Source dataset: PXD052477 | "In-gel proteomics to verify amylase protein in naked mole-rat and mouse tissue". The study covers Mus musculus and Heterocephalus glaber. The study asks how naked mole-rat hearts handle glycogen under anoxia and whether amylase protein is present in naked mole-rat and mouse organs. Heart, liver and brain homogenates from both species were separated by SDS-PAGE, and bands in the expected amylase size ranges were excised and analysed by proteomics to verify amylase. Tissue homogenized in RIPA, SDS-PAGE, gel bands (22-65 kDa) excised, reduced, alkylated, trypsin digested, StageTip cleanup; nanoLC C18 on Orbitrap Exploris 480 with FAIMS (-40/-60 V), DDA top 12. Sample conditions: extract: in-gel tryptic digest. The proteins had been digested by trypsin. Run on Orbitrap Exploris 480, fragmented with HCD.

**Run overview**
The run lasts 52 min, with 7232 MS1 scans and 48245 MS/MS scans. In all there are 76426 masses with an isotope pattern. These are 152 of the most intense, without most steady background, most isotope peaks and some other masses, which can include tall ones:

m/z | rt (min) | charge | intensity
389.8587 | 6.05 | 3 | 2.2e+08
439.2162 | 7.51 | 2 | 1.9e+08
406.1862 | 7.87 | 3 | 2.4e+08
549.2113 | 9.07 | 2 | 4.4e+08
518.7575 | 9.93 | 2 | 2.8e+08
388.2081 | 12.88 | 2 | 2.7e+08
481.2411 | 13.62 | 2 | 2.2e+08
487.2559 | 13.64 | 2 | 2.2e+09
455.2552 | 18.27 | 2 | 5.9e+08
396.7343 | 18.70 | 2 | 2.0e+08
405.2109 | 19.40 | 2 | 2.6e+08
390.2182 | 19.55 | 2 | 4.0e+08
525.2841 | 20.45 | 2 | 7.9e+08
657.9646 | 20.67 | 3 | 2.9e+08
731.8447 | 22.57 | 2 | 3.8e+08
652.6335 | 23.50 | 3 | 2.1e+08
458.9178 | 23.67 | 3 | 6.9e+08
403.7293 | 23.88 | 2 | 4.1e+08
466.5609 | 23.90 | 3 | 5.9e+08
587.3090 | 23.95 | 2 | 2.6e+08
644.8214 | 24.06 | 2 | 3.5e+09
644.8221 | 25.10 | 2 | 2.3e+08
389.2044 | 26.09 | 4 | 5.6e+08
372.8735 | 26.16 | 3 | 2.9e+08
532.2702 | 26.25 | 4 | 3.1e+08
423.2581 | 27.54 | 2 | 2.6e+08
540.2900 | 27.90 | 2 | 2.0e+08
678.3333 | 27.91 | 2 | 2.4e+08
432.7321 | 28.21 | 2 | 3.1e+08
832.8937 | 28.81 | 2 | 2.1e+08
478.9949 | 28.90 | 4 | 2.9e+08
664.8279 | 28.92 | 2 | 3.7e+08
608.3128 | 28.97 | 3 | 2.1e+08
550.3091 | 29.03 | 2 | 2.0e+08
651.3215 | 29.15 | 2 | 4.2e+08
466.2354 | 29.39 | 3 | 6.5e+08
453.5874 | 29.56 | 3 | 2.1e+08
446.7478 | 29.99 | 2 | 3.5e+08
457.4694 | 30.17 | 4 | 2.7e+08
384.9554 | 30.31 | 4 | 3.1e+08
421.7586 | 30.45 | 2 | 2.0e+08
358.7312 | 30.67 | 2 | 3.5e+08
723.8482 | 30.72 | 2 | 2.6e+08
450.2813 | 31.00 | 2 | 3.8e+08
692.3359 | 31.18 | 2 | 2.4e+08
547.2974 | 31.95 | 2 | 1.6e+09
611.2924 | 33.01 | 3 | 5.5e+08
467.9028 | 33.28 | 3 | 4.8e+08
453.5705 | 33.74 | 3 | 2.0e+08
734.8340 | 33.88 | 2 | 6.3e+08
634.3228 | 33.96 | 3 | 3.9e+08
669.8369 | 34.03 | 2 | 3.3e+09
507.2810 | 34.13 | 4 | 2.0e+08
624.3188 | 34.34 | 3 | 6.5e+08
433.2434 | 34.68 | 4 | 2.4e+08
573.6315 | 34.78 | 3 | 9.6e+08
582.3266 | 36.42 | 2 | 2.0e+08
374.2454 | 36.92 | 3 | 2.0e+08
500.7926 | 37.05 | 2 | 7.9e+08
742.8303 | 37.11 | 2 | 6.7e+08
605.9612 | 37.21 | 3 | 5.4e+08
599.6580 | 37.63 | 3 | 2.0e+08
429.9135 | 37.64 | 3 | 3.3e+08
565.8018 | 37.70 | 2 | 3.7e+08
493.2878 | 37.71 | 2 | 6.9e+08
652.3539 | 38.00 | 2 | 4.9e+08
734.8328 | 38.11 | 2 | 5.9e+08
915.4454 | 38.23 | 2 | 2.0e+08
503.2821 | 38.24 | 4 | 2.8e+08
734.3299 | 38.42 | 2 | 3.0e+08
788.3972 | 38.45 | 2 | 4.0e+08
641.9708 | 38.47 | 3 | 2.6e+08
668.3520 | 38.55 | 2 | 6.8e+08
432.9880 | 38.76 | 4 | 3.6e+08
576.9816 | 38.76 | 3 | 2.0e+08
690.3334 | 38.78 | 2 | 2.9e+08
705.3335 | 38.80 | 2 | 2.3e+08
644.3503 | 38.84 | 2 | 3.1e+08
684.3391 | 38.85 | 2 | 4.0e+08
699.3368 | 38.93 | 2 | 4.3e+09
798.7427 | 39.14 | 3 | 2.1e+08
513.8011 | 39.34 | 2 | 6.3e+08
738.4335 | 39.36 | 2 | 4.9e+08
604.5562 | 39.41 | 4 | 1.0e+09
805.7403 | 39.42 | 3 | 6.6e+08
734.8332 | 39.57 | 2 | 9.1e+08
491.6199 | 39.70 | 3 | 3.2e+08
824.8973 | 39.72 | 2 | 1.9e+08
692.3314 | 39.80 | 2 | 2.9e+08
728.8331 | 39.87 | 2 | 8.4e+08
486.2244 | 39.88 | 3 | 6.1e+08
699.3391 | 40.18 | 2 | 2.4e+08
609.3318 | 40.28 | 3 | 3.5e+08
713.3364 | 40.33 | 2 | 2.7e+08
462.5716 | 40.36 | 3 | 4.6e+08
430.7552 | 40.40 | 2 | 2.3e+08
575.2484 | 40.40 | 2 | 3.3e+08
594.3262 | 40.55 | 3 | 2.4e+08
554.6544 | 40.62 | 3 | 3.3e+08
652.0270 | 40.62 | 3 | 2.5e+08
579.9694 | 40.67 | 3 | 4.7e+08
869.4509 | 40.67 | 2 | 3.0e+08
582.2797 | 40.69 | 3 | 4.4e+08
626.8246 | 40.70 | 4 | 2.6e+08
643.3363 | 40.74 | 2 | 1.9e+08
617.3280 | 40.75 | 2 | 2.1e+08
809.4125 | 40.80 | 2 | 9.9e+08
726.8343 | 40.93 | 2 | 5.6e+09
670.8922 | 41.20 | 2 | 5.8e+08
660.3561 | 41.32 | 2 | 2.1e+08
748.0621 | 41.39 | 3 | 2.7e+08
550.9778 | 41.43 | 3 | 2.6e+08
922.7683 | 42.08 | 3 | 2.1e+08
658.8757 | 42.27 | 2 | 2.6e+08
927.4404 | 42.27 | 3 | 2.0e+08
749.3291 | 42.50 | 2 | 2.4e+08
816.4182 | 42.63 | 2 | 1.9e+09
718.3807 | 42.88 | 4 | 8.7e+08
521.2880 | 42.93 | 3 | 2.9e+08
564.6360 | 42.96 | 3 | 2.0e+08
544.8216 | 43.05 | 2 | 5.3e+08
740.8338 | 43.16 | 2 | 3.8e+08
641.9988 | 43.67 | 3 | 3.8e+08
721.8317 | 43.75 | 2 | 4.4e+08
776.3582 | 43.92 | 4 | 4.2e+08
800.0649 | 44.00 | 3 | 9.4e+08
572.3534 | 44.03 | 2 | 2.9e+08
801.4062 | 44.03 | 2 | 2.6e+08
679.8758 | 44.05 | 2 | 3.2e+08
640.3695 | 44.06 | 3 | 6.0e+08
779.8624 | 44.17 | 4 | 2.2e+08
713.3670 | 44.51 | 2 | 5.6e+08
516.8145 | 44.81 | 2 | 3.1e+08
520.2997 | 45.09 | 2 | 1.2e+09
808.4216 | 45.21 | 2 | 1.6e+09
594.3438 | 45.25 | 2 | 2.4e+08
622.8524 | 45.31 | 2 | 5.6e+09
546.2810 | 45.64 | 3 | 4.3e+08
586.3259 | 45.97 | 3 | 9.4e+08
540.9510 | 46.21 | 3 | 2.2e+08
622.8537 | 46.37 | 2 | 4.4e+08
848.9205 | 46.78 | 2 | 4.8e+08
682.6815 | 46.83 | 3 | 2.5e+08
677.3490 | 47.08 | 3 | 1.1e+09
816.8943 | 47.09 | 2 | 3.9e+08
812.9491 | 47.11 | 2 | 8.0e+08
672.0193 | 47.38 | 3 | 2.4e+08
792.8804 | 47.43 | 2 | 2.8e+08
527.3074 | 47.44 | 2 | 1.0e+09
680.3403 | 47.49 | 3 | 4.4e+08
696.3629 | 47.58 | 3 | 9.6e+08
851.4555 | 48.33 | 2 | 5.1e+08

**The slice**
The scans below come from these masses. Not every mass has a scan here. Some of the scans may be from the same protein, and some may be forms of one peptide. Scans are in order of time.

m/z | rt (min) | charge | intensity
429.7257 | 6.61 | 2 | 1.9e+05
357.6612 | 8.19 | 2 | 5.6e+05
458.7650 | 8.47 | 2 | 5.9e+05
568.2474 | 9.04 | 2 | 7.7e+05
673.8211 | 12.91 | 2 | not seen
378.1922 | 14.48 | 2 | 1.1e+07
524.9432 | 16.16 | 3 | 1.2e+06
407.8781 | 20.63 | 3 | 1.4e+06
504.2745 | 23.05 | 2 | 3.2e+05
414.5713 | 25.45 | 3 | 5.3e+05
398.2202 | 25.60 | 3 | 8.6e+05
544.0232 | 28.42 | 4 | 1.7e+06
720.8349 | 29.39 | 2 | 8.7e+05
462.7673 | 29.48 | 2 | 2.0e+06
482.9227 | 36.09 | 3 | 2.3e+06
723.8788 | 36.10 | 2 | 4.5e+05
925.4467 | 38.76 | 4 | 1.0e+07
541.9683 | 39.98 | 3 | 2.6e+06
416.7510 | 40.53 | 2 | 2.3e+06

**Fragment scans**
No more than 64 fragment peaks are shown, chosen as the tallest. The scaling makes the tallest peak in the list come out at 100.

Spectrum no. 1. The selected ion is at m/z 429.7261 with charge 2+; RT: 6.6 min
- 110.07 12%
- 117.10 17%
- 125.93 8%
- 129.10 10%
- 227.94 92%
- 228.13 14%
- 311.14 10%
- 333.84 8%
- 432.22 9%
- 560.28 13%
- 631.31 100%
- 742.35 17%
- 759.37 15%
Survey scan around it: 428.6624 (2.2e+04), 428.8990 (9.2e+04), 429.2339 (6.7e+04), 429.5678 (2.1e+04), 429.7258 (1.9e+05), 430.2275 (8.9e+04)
Marked peaks:
631.31: y(5)
742.35: y(6)-NH3
759.37: y(6)
228.13: b(2)
560.28: y(4)
432.22: y(3)
Possible sequences:
#1 VQAQEQR (prob. 99%)

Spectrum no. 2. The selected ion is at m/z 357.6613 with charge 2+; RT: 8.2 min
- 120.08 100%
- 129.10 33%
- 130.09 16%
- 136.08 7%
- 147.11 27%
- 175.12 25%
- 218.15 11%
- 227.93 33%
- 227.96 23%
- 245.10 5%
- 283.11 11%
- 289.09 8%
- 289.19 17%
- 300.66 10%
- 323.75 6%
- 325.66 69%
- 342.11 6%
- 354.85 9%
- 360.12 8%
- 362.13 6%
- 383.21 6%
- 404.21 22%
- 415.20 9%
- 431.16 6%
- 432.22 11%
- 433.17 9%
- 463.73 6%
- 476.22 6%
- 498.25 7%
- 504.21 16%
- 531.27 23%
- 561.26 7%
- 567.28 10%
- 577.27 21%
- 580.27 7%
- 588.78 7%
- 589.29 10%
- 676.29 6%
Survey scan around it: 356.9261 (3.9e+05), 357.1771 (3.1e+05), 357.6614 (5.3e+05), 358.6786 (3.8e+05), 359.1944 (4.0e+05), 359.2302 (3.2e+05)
Marked peaks: no assignments
Possible sequences: not identified

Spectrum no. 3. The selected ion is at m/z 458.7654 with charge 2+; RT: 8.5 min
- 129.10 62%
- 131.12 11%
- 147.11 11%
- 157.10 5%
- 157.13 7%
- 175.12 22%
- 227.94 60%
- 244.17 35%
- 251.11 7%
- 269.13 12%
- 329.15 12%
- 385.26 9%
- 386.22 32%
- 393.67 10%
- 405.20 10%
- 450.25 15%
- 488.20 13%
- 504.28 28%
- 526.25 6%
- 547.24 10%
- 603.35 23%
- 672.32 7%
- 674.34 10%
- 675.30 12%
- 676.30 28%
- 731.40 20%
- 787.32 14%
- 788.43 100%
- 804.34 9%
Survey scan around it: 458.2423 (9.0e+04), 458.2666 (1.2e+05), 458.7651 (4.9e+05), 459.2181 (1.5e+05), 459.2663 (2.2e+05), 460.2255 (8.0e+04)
Marked peaks:
788.43: y(7)
504.28: y(4)
603.35: y(5)
175.12: y(1)
731.40: y(6)
450.25: precursor-NH3^2
405.20: y(3)
Possible sequences:
#1 KGQVVTER (prob. 99%)

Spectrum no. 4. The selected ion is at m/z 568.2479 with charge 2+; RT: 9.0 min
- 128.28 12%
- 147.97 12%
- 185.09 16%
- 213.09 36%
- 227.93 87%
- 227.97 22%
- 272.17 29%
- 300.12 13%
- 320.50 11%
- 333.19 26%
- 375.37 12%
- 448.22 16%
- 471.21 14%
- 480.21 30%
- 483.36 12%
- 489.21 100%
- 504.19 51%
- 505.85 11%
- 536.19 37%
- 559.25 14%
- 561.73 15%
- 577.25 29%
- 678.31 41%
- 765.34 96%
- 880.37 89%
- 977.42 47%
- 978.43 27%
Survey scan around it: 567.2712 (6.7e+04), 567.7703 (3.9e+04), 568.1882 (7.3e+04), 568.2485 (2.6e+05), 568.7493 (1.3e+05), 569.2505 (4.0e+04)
Marked peaks:
489.21: y(9)^2
765.34: y(7)
880.37: y(8)
977.42: y(9)
678.31: y(6)
213.09: PD internal
480.21: y(9)-H2O^2
577.25: y(5)
333.19: y(3)
185.09: PD-CO internal
448.22: y(4)
300.12: PDS internal
Possible sequences:
#1 GTPDSTEDASR (prob. 99%)

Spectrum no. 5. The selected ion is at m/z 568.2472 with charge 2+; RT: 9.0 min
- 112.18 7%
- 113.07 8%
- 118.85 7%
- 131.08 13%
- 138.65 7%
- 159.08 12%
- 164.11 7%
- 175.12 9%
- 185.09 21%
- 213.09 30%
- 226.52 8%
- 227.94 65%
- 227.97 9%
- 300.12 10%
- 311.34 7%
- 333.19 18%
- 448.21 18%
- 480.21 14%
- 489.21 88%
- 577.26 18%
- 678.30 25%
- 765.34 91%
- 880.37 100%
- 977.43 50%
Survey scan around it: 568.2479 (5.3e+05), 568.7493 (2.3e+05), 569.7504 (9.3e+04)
Same precursor as scan 4 and at about the same time. Shared peaks include that scan's y(3), y(4), y(5), y(6), y(7), y(8), y(9) and y(9)^2.
Marked peaks:
880.37: y(8)
765.34: y(7)
489.21: y(9)^2
977.43: y(9)
213.09: PD internal
678.30: y(6)
185.09: PD-CO internal
577.26: y(5)
448.21: y(4)
333.19: y(3)
480.21: y(9)-H2O^2
131.08: a(2)
159.08: b(2)
175.12: y(1)
Possible sequences:
#1 GTPDSTEDASR (prob. 99%)

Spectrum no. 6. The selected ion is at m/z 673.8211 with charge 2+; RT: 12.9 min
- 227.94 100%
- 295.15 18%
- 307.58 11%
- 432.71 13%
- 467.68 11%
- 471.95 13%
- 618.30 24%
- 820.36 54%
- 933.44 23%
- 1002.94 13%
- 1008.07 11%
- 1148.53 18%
Marked peaks:
820.36: y(7)
618.30: y(5)
933.44: y(8)
1148.53: y(10)
Possible sequences:
#1 TPSQLSDNNSRQ (prob. 90%)

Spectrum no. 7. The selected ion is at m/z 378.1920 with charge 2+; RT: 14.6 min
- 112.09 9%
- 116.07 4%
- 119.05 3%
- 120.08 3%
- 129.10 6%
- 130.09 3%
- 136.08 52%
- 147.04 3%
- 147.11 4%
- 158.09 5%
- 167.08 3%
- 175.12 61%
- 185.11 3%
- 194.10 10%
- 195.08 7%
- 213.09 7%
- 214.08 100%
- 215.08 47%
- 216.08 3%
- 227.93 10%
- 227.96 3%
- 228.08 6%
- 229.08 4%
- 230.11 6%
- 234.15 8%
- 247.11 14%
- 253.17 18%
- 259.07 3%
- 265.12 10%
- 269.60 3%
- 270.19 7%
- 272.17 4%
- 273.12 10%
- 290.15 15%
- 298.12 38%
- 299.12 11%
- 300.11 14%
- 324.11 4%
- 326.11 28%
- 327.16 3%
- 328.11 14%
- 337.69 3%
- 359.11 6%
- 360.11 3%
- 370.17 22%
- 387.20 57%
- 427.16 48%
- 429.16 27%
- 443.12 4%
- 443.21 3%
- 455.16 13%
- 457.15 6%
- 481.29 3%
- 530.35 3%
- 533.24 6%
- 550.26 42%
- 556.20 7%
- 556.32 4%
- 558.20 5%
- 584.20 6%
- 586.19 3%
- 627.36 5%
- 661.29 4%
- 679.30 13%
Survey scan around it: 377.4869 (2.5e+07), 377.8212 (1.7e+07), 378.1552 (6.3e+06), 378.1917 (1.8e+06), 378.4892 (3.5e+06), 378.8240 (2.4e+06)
Marked peaks: no assignments
Possible sequences: no confident match

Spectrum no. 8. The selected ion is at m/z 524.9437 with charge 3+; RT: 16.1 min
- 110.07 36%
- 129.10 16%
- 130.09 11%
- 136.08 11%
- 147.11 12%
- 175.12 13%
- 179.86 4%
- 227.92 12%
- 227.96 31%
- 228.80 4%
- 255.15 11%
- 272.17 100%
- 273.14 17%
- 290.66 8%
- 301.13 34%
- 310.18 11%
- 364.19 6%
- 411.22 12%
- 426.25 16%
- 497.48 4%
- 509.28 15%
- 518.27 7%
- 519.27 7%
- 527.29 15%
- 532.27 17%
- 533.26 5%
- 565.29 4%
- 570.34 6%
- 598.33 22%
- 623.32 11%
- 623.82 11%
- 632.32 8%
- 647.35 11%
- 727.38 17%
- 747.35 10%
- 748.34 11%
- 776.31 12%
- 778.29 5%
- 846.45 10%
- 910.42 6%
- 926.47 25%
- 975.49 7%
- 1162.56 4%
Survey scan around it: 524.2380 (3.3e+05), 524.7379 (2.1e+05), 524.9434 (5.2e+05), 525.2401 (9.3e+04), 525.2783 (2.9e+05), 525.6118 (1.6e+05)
Marked peaks:
110.07: imm H
926.47: b(9)
598.33: b(6)
532.27: b(10)^2
727.38: b(7)
129.10: y(1)-H2O
426.25: b(4)
509.28: b(5)-H2O
527.29: b(5)
411.22: y(3)
147.11: y(1)
310.18: y(2)
130.09: y(1)-NH3
647.35: y(5)
255.15: b(5)-H2O^2
623.82: b(12)-NH3^2
136.08: imm Y
623.32: b(12)-H2O^2
846.45: y(7)
632.32: b(12)^2
290.66: b(6)-H2O^2
975.49: y(8)
519.27: precursor-NH3^3
570.34: a(6)
364.19: b(7)^2
565.29: y(10)-H2O^2
Possible sequences:
#1 RTPATAEAQHVTYK (prob. 99%)

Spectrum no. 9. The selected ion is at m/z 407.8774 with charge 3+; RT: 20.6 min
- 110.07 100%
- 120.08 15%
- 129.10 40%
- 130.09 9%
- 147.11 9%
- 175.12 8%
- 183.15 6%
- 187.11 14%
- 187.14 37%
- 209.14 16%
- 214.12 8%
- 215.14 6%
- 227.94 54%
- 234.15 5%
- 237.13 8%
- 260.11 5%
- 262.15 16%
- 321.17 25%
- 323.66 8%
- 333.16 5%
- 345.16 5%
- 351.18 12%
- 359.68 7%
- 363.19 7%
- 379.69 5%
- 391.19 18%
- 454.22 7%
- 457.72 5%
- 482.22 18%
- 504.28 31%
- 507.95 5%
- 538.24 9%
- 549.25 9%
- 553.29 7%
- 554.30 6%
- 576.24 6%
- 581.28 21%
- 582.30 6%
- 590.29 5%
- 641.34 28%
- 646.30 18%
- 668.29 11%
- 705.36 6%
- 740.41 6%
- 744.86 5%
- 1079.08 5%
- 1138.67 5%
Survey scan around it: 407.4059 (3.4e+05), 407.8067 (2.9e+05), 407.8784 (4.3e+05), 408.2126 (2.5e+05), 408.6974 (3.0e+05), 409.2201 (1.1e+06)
Marked peaks:
110.07: imm H
504.28: y(4)
641.34: y(5)
321.17: y(5)^2
581.28: b(5)
391.19: y(3)
482.22: b(4)
209.14: a(2)
262.15: y(2)
351.18: b(3)
237.13: b(2)
175.12: y(1)
214.12: VN internal
359.68: b(6)^2
740.41: y(6)
333.16: b(3)-H2O
345.16: VNM internal
Possible sequences:
#1 HVNMVHIESR (prob. 99%)

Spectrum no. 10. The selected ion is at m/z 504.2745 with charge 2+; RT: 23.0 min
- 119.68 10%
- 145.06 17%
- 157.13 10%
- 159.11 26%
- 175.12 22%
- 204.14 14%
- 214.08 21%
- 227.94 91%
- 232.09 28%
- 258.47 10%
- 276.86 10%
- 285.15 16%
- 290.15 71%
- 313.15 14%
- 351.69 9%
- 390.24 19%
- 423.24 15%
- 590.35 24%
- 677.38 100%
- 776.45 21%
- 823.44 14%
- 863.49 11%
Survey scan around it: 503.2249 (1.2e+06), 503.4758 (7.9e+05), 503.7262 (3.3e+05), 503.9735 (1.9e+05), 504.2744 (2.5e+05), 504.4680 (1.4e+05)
Marked peaks:
677.38: y(7)
232.09: b(3)
590.35: y(6)
214.08: b(3)-H2O
776.45: y(8)
390.24: y(4)
145.06: b(2)
423.24: y(9)-H2O^2
204.14: y(2)
313.15: b(4)-H2O
863.49: y(9)
Possible sequences:
#1 SGSVSSLSVGK (prob. 99%)

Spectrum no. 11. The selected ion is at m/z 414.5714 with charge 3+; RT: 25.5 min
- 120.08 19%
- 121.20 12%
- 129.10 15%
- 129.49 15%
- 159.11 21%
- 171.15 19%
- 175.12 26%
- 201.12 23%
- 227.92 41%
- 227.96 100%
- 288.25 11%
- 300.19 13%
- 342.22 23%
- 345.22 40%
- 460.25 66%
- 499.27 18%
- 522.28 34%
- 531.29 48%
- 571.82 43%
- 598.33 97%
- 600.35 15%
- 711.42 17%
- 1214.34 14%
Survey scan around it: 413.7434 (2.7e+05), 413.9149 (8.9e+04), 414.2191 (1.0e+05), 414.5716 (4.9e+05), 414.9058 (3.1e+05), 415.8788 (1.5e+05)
Marked peaks:
598.33: b(5)
460.25: y(4)
531.29: y(5)
571.82: y(10)^2
345.22: y(3)
522.28: y(9)^2
175.12: y(1)
171.15: a(2)
499.27: VRQD internal
711.42: b(6)
Possible sequences:
#1 VVRQDLADAVR (prob. 99%)

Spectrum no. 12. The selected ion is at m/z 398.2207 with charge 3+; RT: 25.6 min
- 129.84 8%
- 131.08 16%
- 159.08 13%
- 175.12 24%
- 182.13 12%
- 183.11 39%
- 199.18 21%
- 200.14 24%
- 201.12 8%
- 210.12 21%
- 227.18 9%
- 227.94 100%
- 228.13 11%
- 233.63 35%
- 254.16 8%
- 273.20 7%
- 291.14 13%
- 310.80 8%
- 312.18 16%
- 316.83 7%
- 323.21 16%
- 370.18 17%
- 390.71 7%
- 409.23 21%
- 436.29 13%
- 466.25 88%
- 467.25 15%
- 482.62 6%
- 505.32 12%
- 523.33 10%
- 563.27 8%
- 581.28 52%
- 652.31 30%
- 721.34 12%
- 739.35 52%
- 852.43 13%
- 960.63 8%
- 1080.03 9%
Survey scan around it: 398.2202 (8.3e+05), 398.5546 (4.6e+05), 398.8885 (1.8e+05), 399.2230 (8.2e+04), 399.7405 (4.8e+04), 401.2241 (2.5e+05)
Marked peaks:
466.25: y(4)
739.35: y(7)
581.28: y(5)
183.11: LS-H2O internal
233.63: y(4)^2
652.31: y(6)
175.12: y(1)
200.14: a(2)
210.12: b(2)-H2O
199.18: LL-CO internal
409.23: y(3)
370.18: y(7)^2
323.21: b(3)-H2O
131.08: SA-CO internal
312.18: y(2)
852.43: y(8)
159.08: SA internal
291.14: y(5)^2
436.29: b(4)-H2O
721.34: y(7)-H2O
228.13: b(2)
523.33: b(5)-H2O
227.18: LL internal
201.12: LS internal
563.27: y(5)-H2O
Possible sequences:
#1 QVLLSADGPHR (prob. 99%)

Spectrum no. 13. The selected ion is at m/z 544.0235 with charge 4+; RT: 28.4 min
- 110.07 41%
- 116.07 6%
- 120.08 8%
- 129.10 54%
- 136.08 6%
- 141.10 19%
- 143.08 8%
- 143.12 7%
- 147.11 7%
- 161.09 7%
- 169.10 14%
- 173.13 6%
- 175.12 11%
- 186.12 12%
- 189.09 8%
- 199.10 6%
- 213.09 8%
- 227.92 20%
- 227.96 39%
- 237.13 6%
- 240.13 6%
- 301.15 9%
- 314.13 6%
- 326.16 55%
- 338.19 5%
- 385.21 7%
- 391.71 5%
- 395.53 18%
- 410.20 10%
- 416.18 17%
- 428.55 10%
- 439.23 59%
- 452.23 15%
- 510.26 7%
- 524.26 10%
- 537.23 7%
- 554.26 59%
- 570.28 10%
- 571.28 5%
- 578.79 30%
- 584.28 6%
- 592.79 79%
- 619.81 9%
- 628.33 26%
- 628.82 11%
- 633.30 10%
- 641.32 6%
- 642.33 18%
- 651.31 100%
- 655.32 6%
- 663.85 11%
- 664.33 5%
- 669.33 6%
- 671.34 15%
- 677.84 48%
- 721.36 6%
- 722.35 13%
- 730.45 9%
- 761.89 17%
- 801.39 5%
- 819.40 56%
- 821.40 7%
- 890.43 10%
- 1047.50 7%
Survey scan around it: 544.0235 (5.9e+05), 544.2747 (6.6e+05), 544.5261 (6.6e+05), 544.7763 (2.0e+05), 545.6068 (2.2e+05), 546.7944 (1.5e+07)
Marked peaks:
651.31: y(5)
592.79: b(10)^2
439.23: y(3)
554.26: y(4)
819.40: y(7)
326.16: y(5)^2
677.84: b(12)^2
110.07: imm H
642.33: b(11)^2
395.53: b(10)^3
761.89: b(14)^2
416.18: b(4)
452.23: b(12)^3
169.10: b(2)-NH3
722.35: y(6)
186.12: b(2)
175.12: y(1)
410.20: y(7)^2
633.30: y(5)-H2O
524.26: b(9)^2
428.55: b(11)^3
890.43: y(8)
301.15: b(3)
213.09: PD internal
120.08: imm F
537.23: y(4)-NH3
1047.50: b(9)
136.08: imm Y
669.33: b(12)-NH3^2
237.13: VH internal
584.28: b(10)-NH3^2
240.13: APA internal
338.19: y(2)
Possible sequences:
#1 GKDDQKEFVHVAPAPDTYR (prob. 99%)

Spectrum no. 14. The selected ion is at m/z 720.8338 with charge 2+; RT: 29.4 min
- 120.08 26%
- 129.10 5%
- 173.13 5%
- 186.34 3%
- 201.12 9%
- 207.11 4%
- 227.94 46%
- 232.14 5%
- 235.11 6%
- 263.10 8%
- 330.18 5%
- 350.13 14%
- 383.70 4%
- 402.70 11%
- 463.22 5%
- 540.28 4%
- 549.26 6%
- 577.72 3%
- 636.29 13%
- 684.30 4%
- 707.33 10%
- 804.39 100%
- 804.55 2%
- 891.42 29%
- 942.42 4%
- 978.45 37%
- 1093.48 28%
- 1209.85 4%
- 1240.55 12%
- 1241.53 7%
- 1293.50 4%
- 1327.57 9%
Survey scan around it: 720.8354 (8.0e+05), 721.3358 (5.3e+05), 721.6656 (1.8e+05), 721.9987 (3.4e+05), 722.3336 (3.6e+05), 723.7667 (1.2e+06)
Marked peaks:
804.39: y(8)
978.45: y(10)
891.42: y(9)
1093.48: y(11)
120.08: imm F
350.13: SFD internal
636.29: y(6)
1240.55: y(12)
402.70: y(8)^2
707.33: y(7)
1327.57: y(13)
201.12: b(2)
263.10: FD internal
549.26: y(5)
235.11: SF internal
330.18: b(3)-H2O
232.14: y(2)
463.22: b(4)
173.13: a(2)
207.11: SF-CO internal
Possible sequences:
#1 LSFDSSPASSTEGR (prob. 99%)

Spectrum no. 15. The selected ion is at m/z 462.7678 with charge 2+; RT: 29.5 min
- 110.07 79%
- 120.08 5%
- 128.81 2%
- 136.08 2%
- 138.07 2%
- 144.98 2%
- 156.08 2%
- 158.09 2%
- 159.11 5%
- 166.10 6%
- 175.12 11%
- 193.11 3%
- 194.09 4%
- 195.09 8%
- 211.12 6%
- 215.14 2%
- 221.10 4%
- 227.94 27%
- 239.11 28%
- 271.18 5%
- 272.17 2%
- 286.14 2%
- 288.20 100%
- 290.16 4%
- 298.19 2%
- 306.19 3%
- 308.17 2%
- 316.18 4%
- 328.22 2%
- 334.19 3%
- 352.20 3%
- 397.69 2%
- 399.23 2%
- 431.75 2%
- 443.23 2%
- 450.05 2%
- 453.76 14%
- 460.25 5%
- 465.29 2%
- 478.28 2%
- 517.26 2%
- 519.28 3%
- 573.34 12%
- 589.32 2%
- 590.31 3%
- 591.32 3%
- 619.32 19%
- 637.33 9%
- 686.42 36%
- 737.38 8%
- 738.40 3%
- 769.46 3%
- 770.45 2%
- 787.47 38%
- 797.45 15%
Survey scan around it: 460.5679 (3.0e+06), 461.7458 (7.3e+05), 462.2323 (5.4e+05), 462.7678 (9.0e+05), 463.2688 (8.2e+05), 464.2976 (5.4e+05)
Marked peaks:
288.20: y(2)
110.07: imm H
787.47: y(7)
686.42: y(6)
239.11: b(2)
619.32: b(6)-H2O
453.76: precursor-H2O^2
573.34: y(5)
175.12: y(1)
637.33: b(6)
211.12: a(2)
271.18: y(2)-NH3
460.25: y(4)
221.10: b(2)-H2O
334.19: b(3)-H2O
352.20: b(3)
769.46: y(7)-H2O
465.29: b(4)
443.23: y(4)-NH3
158.09: y(1)-NH3
770.45: y(7)-NH3
215.14: TL internal
286.14: IGD internal
Possible sequences:
#1 HTLIGDIR (prob. 99%)

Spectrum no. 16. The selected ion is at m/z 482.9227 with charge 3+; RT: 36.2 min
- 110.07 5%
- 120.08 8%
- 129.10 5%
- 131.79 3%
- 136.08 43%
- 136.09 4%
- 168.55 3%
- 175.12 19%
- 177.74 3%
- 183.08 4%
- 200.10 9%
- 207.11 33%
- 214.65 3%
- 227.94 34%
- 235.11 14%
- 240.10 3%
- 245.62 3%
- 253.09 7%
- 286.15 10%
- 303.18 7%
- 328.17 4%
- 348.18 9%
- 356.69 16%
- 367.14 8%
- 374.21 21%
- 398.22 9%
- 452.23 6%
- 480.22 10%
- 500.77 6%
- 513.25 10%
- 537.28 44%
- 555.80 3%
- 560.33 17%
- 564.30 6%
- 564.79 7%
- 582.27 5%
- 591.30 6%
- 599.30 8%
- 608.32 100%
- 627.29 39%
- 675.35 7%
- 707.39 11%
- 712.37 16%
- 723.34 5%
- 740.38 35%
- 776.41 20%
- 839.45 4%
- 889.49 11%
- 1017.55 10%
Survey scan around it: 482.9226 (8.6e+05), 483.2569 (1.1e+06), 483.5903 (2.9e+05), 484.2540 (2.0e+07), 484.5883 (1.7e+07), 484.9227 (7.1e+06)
Marked peaks:
608.32: y(5)
537.28: y(4)
136.08: imm Y
627.29: b(5)
740.38: b(6)
207.11: AY-CO internal
374.21: y(3)
175.12: y(1)
712.37: a(6)
235.11: AY internal
707.39: y(6)
480.22: LHDN internal
286.15: y(2)-NH3
513.25: b(4)
398.22: b(3)
200.10: AQ internal
599.30: a(5)
120.08: imm F
367.14: HDN internal
253.09: HD internal
303.18: y(2)
110.07: imm H
723.34: b(6)-NH3
839.45: b(7)
Possible sequences:
#1 FLHDNIVAYAQR (prob. 99%)

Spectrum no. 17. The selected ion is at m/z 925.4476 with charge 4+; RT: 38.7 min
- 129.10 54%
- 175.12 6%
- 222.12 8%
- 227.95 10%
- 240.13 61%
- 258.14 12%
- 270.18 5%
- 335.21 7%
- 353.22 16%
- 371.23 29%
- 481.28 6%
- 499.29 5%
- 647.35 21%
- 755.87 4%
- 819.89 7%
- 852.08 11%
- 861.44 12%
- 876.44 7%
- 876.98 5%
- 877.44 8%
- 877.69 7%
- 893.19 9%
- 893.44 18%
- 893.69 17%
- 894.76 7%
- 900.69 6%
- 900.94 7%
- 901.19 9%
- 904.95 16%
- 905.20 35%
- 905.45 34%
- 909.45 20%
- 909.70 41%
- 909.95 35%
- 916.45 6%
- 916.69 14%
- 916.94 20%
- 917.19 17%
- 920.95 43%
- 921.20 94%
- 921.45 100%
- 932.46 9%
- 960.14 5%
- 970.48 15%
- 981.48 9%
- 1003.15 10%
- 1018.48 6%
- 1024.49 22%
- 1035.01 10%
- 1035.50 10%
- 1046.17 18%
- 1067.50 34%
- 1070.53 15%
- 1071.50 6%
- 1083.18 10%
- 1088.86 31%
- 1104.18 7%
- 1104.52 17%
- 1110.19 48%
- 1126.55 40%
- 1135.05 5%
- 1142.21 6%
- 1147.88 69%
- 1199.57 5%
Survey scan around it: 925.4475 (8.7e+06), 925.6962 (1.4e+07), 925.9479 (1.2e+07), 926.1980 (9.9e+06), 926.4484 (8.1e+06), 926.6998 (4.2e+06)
Marked peaks: no assignments
Possible sequences: no reliable match

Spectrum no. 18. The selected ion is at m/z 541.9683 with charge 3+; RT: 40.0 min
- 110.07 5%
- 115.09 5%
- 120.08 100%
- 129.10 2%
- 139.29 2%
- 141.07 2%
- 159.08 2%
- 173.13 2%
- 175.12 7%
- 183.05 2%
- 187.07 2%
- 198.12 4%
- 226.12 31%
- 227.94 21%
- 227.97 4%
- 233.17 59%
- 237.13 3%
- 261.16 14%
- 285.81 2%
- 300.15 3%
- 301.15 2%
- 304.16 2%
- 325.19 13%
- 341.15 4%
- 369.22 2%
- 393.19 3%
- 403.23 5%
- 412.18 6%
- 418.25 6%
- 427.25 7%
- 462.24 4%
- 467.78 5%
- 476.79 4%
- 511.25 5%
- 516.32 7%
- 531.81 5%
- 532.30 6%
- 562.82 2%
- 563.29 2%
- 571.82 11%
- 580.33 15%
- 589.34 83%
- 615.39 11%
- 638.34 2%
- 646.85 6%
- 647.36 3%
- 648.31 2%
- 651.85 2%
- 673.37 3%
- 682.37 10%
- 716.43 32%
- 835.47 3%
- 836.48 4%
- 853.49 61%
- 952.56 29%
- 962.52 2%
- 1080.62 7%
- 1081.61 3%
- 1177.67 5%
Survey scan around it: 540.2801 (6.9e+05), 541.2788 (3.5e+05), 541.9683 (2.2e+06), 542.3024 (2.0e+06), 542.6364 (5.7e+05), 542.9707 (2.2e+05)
Marked peaks:
120.08: imm F
589.34: y(10)^2
853.49: y(7)
233.17: a(2)
716.43: y(6)
226.12: PQ internal
952.56: y(8)
580.33: y(10)-H2O^2
261.16: b(2)
325.19: PQV internal
615.39: y(5)
682.37: y(12)^2
175.12: y(1)
516.32: y(4)
1080.62: y(9)
427.25: y(7)^2
532.30: y(9)-NH3^2
412.18: ADPQ internal
646.85: y(11)^2
418.25: y(7)-H2O^2
1177.67: y(10)
110.07: imm H
403.23: y(3)
467.78: y(8)-H2O^2
531.81: y(9)-H2O^2
476.79: y(8)^2
198.12: PQ-CO internal
341.15: DPQ internal
300.15: LAD internal
237.13: VH internal
673.37: y(12)-H2O^2
304.16: y(2)
563.29: PQVHT internal
187.07: AD internal
159.08: AD-CO internal
638.34: y(11)-NH3^2
Possible sequences:
#1 FLADPQVHTVLVER (prob. 99%)

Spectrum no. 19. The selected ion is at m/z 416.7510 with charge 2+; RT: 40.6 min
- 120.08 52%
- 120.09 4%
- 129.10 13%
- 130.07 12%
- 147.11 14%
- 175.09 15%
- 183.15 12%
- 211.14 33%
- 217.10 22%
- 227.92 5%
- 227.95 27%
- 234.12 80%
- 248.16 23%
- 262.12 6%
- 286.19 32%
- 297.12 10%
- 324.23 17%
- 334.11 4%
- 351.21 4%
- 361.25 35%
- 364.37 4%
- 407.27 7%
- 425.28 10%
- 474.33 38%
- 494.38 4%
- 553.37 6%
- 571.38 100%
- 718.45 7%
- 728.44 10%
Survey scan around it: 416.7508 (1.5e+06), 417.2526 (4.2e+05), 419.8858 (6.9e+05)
Marked peaks:
571.38: y(5)
234.12: a(2)
120.08: imm F
474.33: y(4)
361.25: y(3)
211.14: PL internal
286.19: y(5)^2
248.16: y(2)
324.23: PLL internal
147.11: y(1)
129.10: y(1)-H2O
183.15: PL-CO internal
425.28: PLLT internal
718.45: y(6)
553.37: y(5)-H2O
262.12: b(2)
Possible sequences:
#1 NFPLLTK (prob. 99%)

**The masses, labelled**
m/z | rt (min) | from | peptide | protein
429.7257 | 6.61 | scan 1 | VQAQEQR | Coro6
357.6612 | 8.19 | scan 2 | unlabelled | -
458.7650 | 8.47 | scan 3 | KGQVVTER | Coro6
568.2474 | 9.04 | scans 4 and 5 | GTPDSTEDASR | Ethanolamine-phosphate phospho-lyase (G5AQL4)
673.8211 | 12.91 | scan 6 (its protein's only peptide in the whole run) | TPSQLSDNNSRQ | Vacuolar protein sorting-associated protein 26B (G5B2N8) (rests on one peptide)
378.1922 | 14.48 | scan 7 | unlabelled | -
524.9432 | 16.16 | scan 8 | RTPATAEAQHVTYK | Ethanolamine-phosphate phospho-lyase (G5AQL4)
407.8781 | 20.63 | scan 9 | HVNMVHIESR | Tryptophan 5-hydroxylase 2 (G5BSX5)
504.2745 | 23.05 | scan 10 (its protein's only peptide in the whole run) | SGSVSSLSVGK | Ccdc136 (rests on one peptide)
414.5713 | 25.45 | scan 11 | VVRQDLADAVR | Dync1h1
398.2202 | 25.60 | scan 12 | QVLLSADGPHR | Ethanolamine-phosphate phospho-lyase (G5AQL4)
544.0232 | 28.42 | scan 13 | GKDDQKEFVHVAPAPDTYR | Ethanolamine-phosphate phospho-lyase (G5AQL4)
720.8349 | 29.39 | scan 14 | LSFDSSPASSTEGR | Cdc42ep1
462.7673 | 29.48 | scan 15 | HTLIGDIR | Ethanolamine-phosphate phospho-lyase (G5AQL4)
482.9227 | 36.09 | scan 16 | FLHDNIVAYAQR | Ethanolamine-phosphate phospho-lyase (G5AQL4)
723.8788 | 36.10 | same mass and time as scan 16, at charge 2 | FLHDNIVAYAQR | Ethanolamine-phosphate phospho-lyase (G5AQL4)
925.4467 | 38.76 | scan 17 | unlabelled | -
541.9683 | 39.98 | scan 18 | FLADPQVHTVLVER | Dync1h1
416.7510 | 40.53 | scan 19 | NFPLLTK | Tryptophan 5-hydroxylase 2 (G5BSX5)

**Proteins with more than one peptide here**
- Scans 1 and 3: 2 peptides of Coronin (Coro6, A0AAX6PPP4, Heterocephalus glaber). These scans cover residues 206-213 and 490-496 of its 512 residues.
- Scans 4, 5, 8, 12, 13, 15 and 16: 6 peptides of Ethanolamine-phosphate phospho-lyase (GW7_17861, G5AQL4, Heterocephalus glaber). These scans cover residues 83-94, 157-175, 354-361, 378-391, 396-406 and 470-480 of its 496 residues.
- Scans 9 and 19: 2 peptides of Tryptophan 5-hydroxylase 2 (GW7_18221, G5BSX5, Heterocephalus glaber). These scans cover residues 111-120 and 273-279 of its 521 residues.
- Scans 11 and 18: 2 peptides of Dynein heavy chain, cytosolic (Dync1h1, A0AAX6NU41, Heterocephalus glaber). These scans cover residues 67-80 and 4425-4435 of its 4645 residues.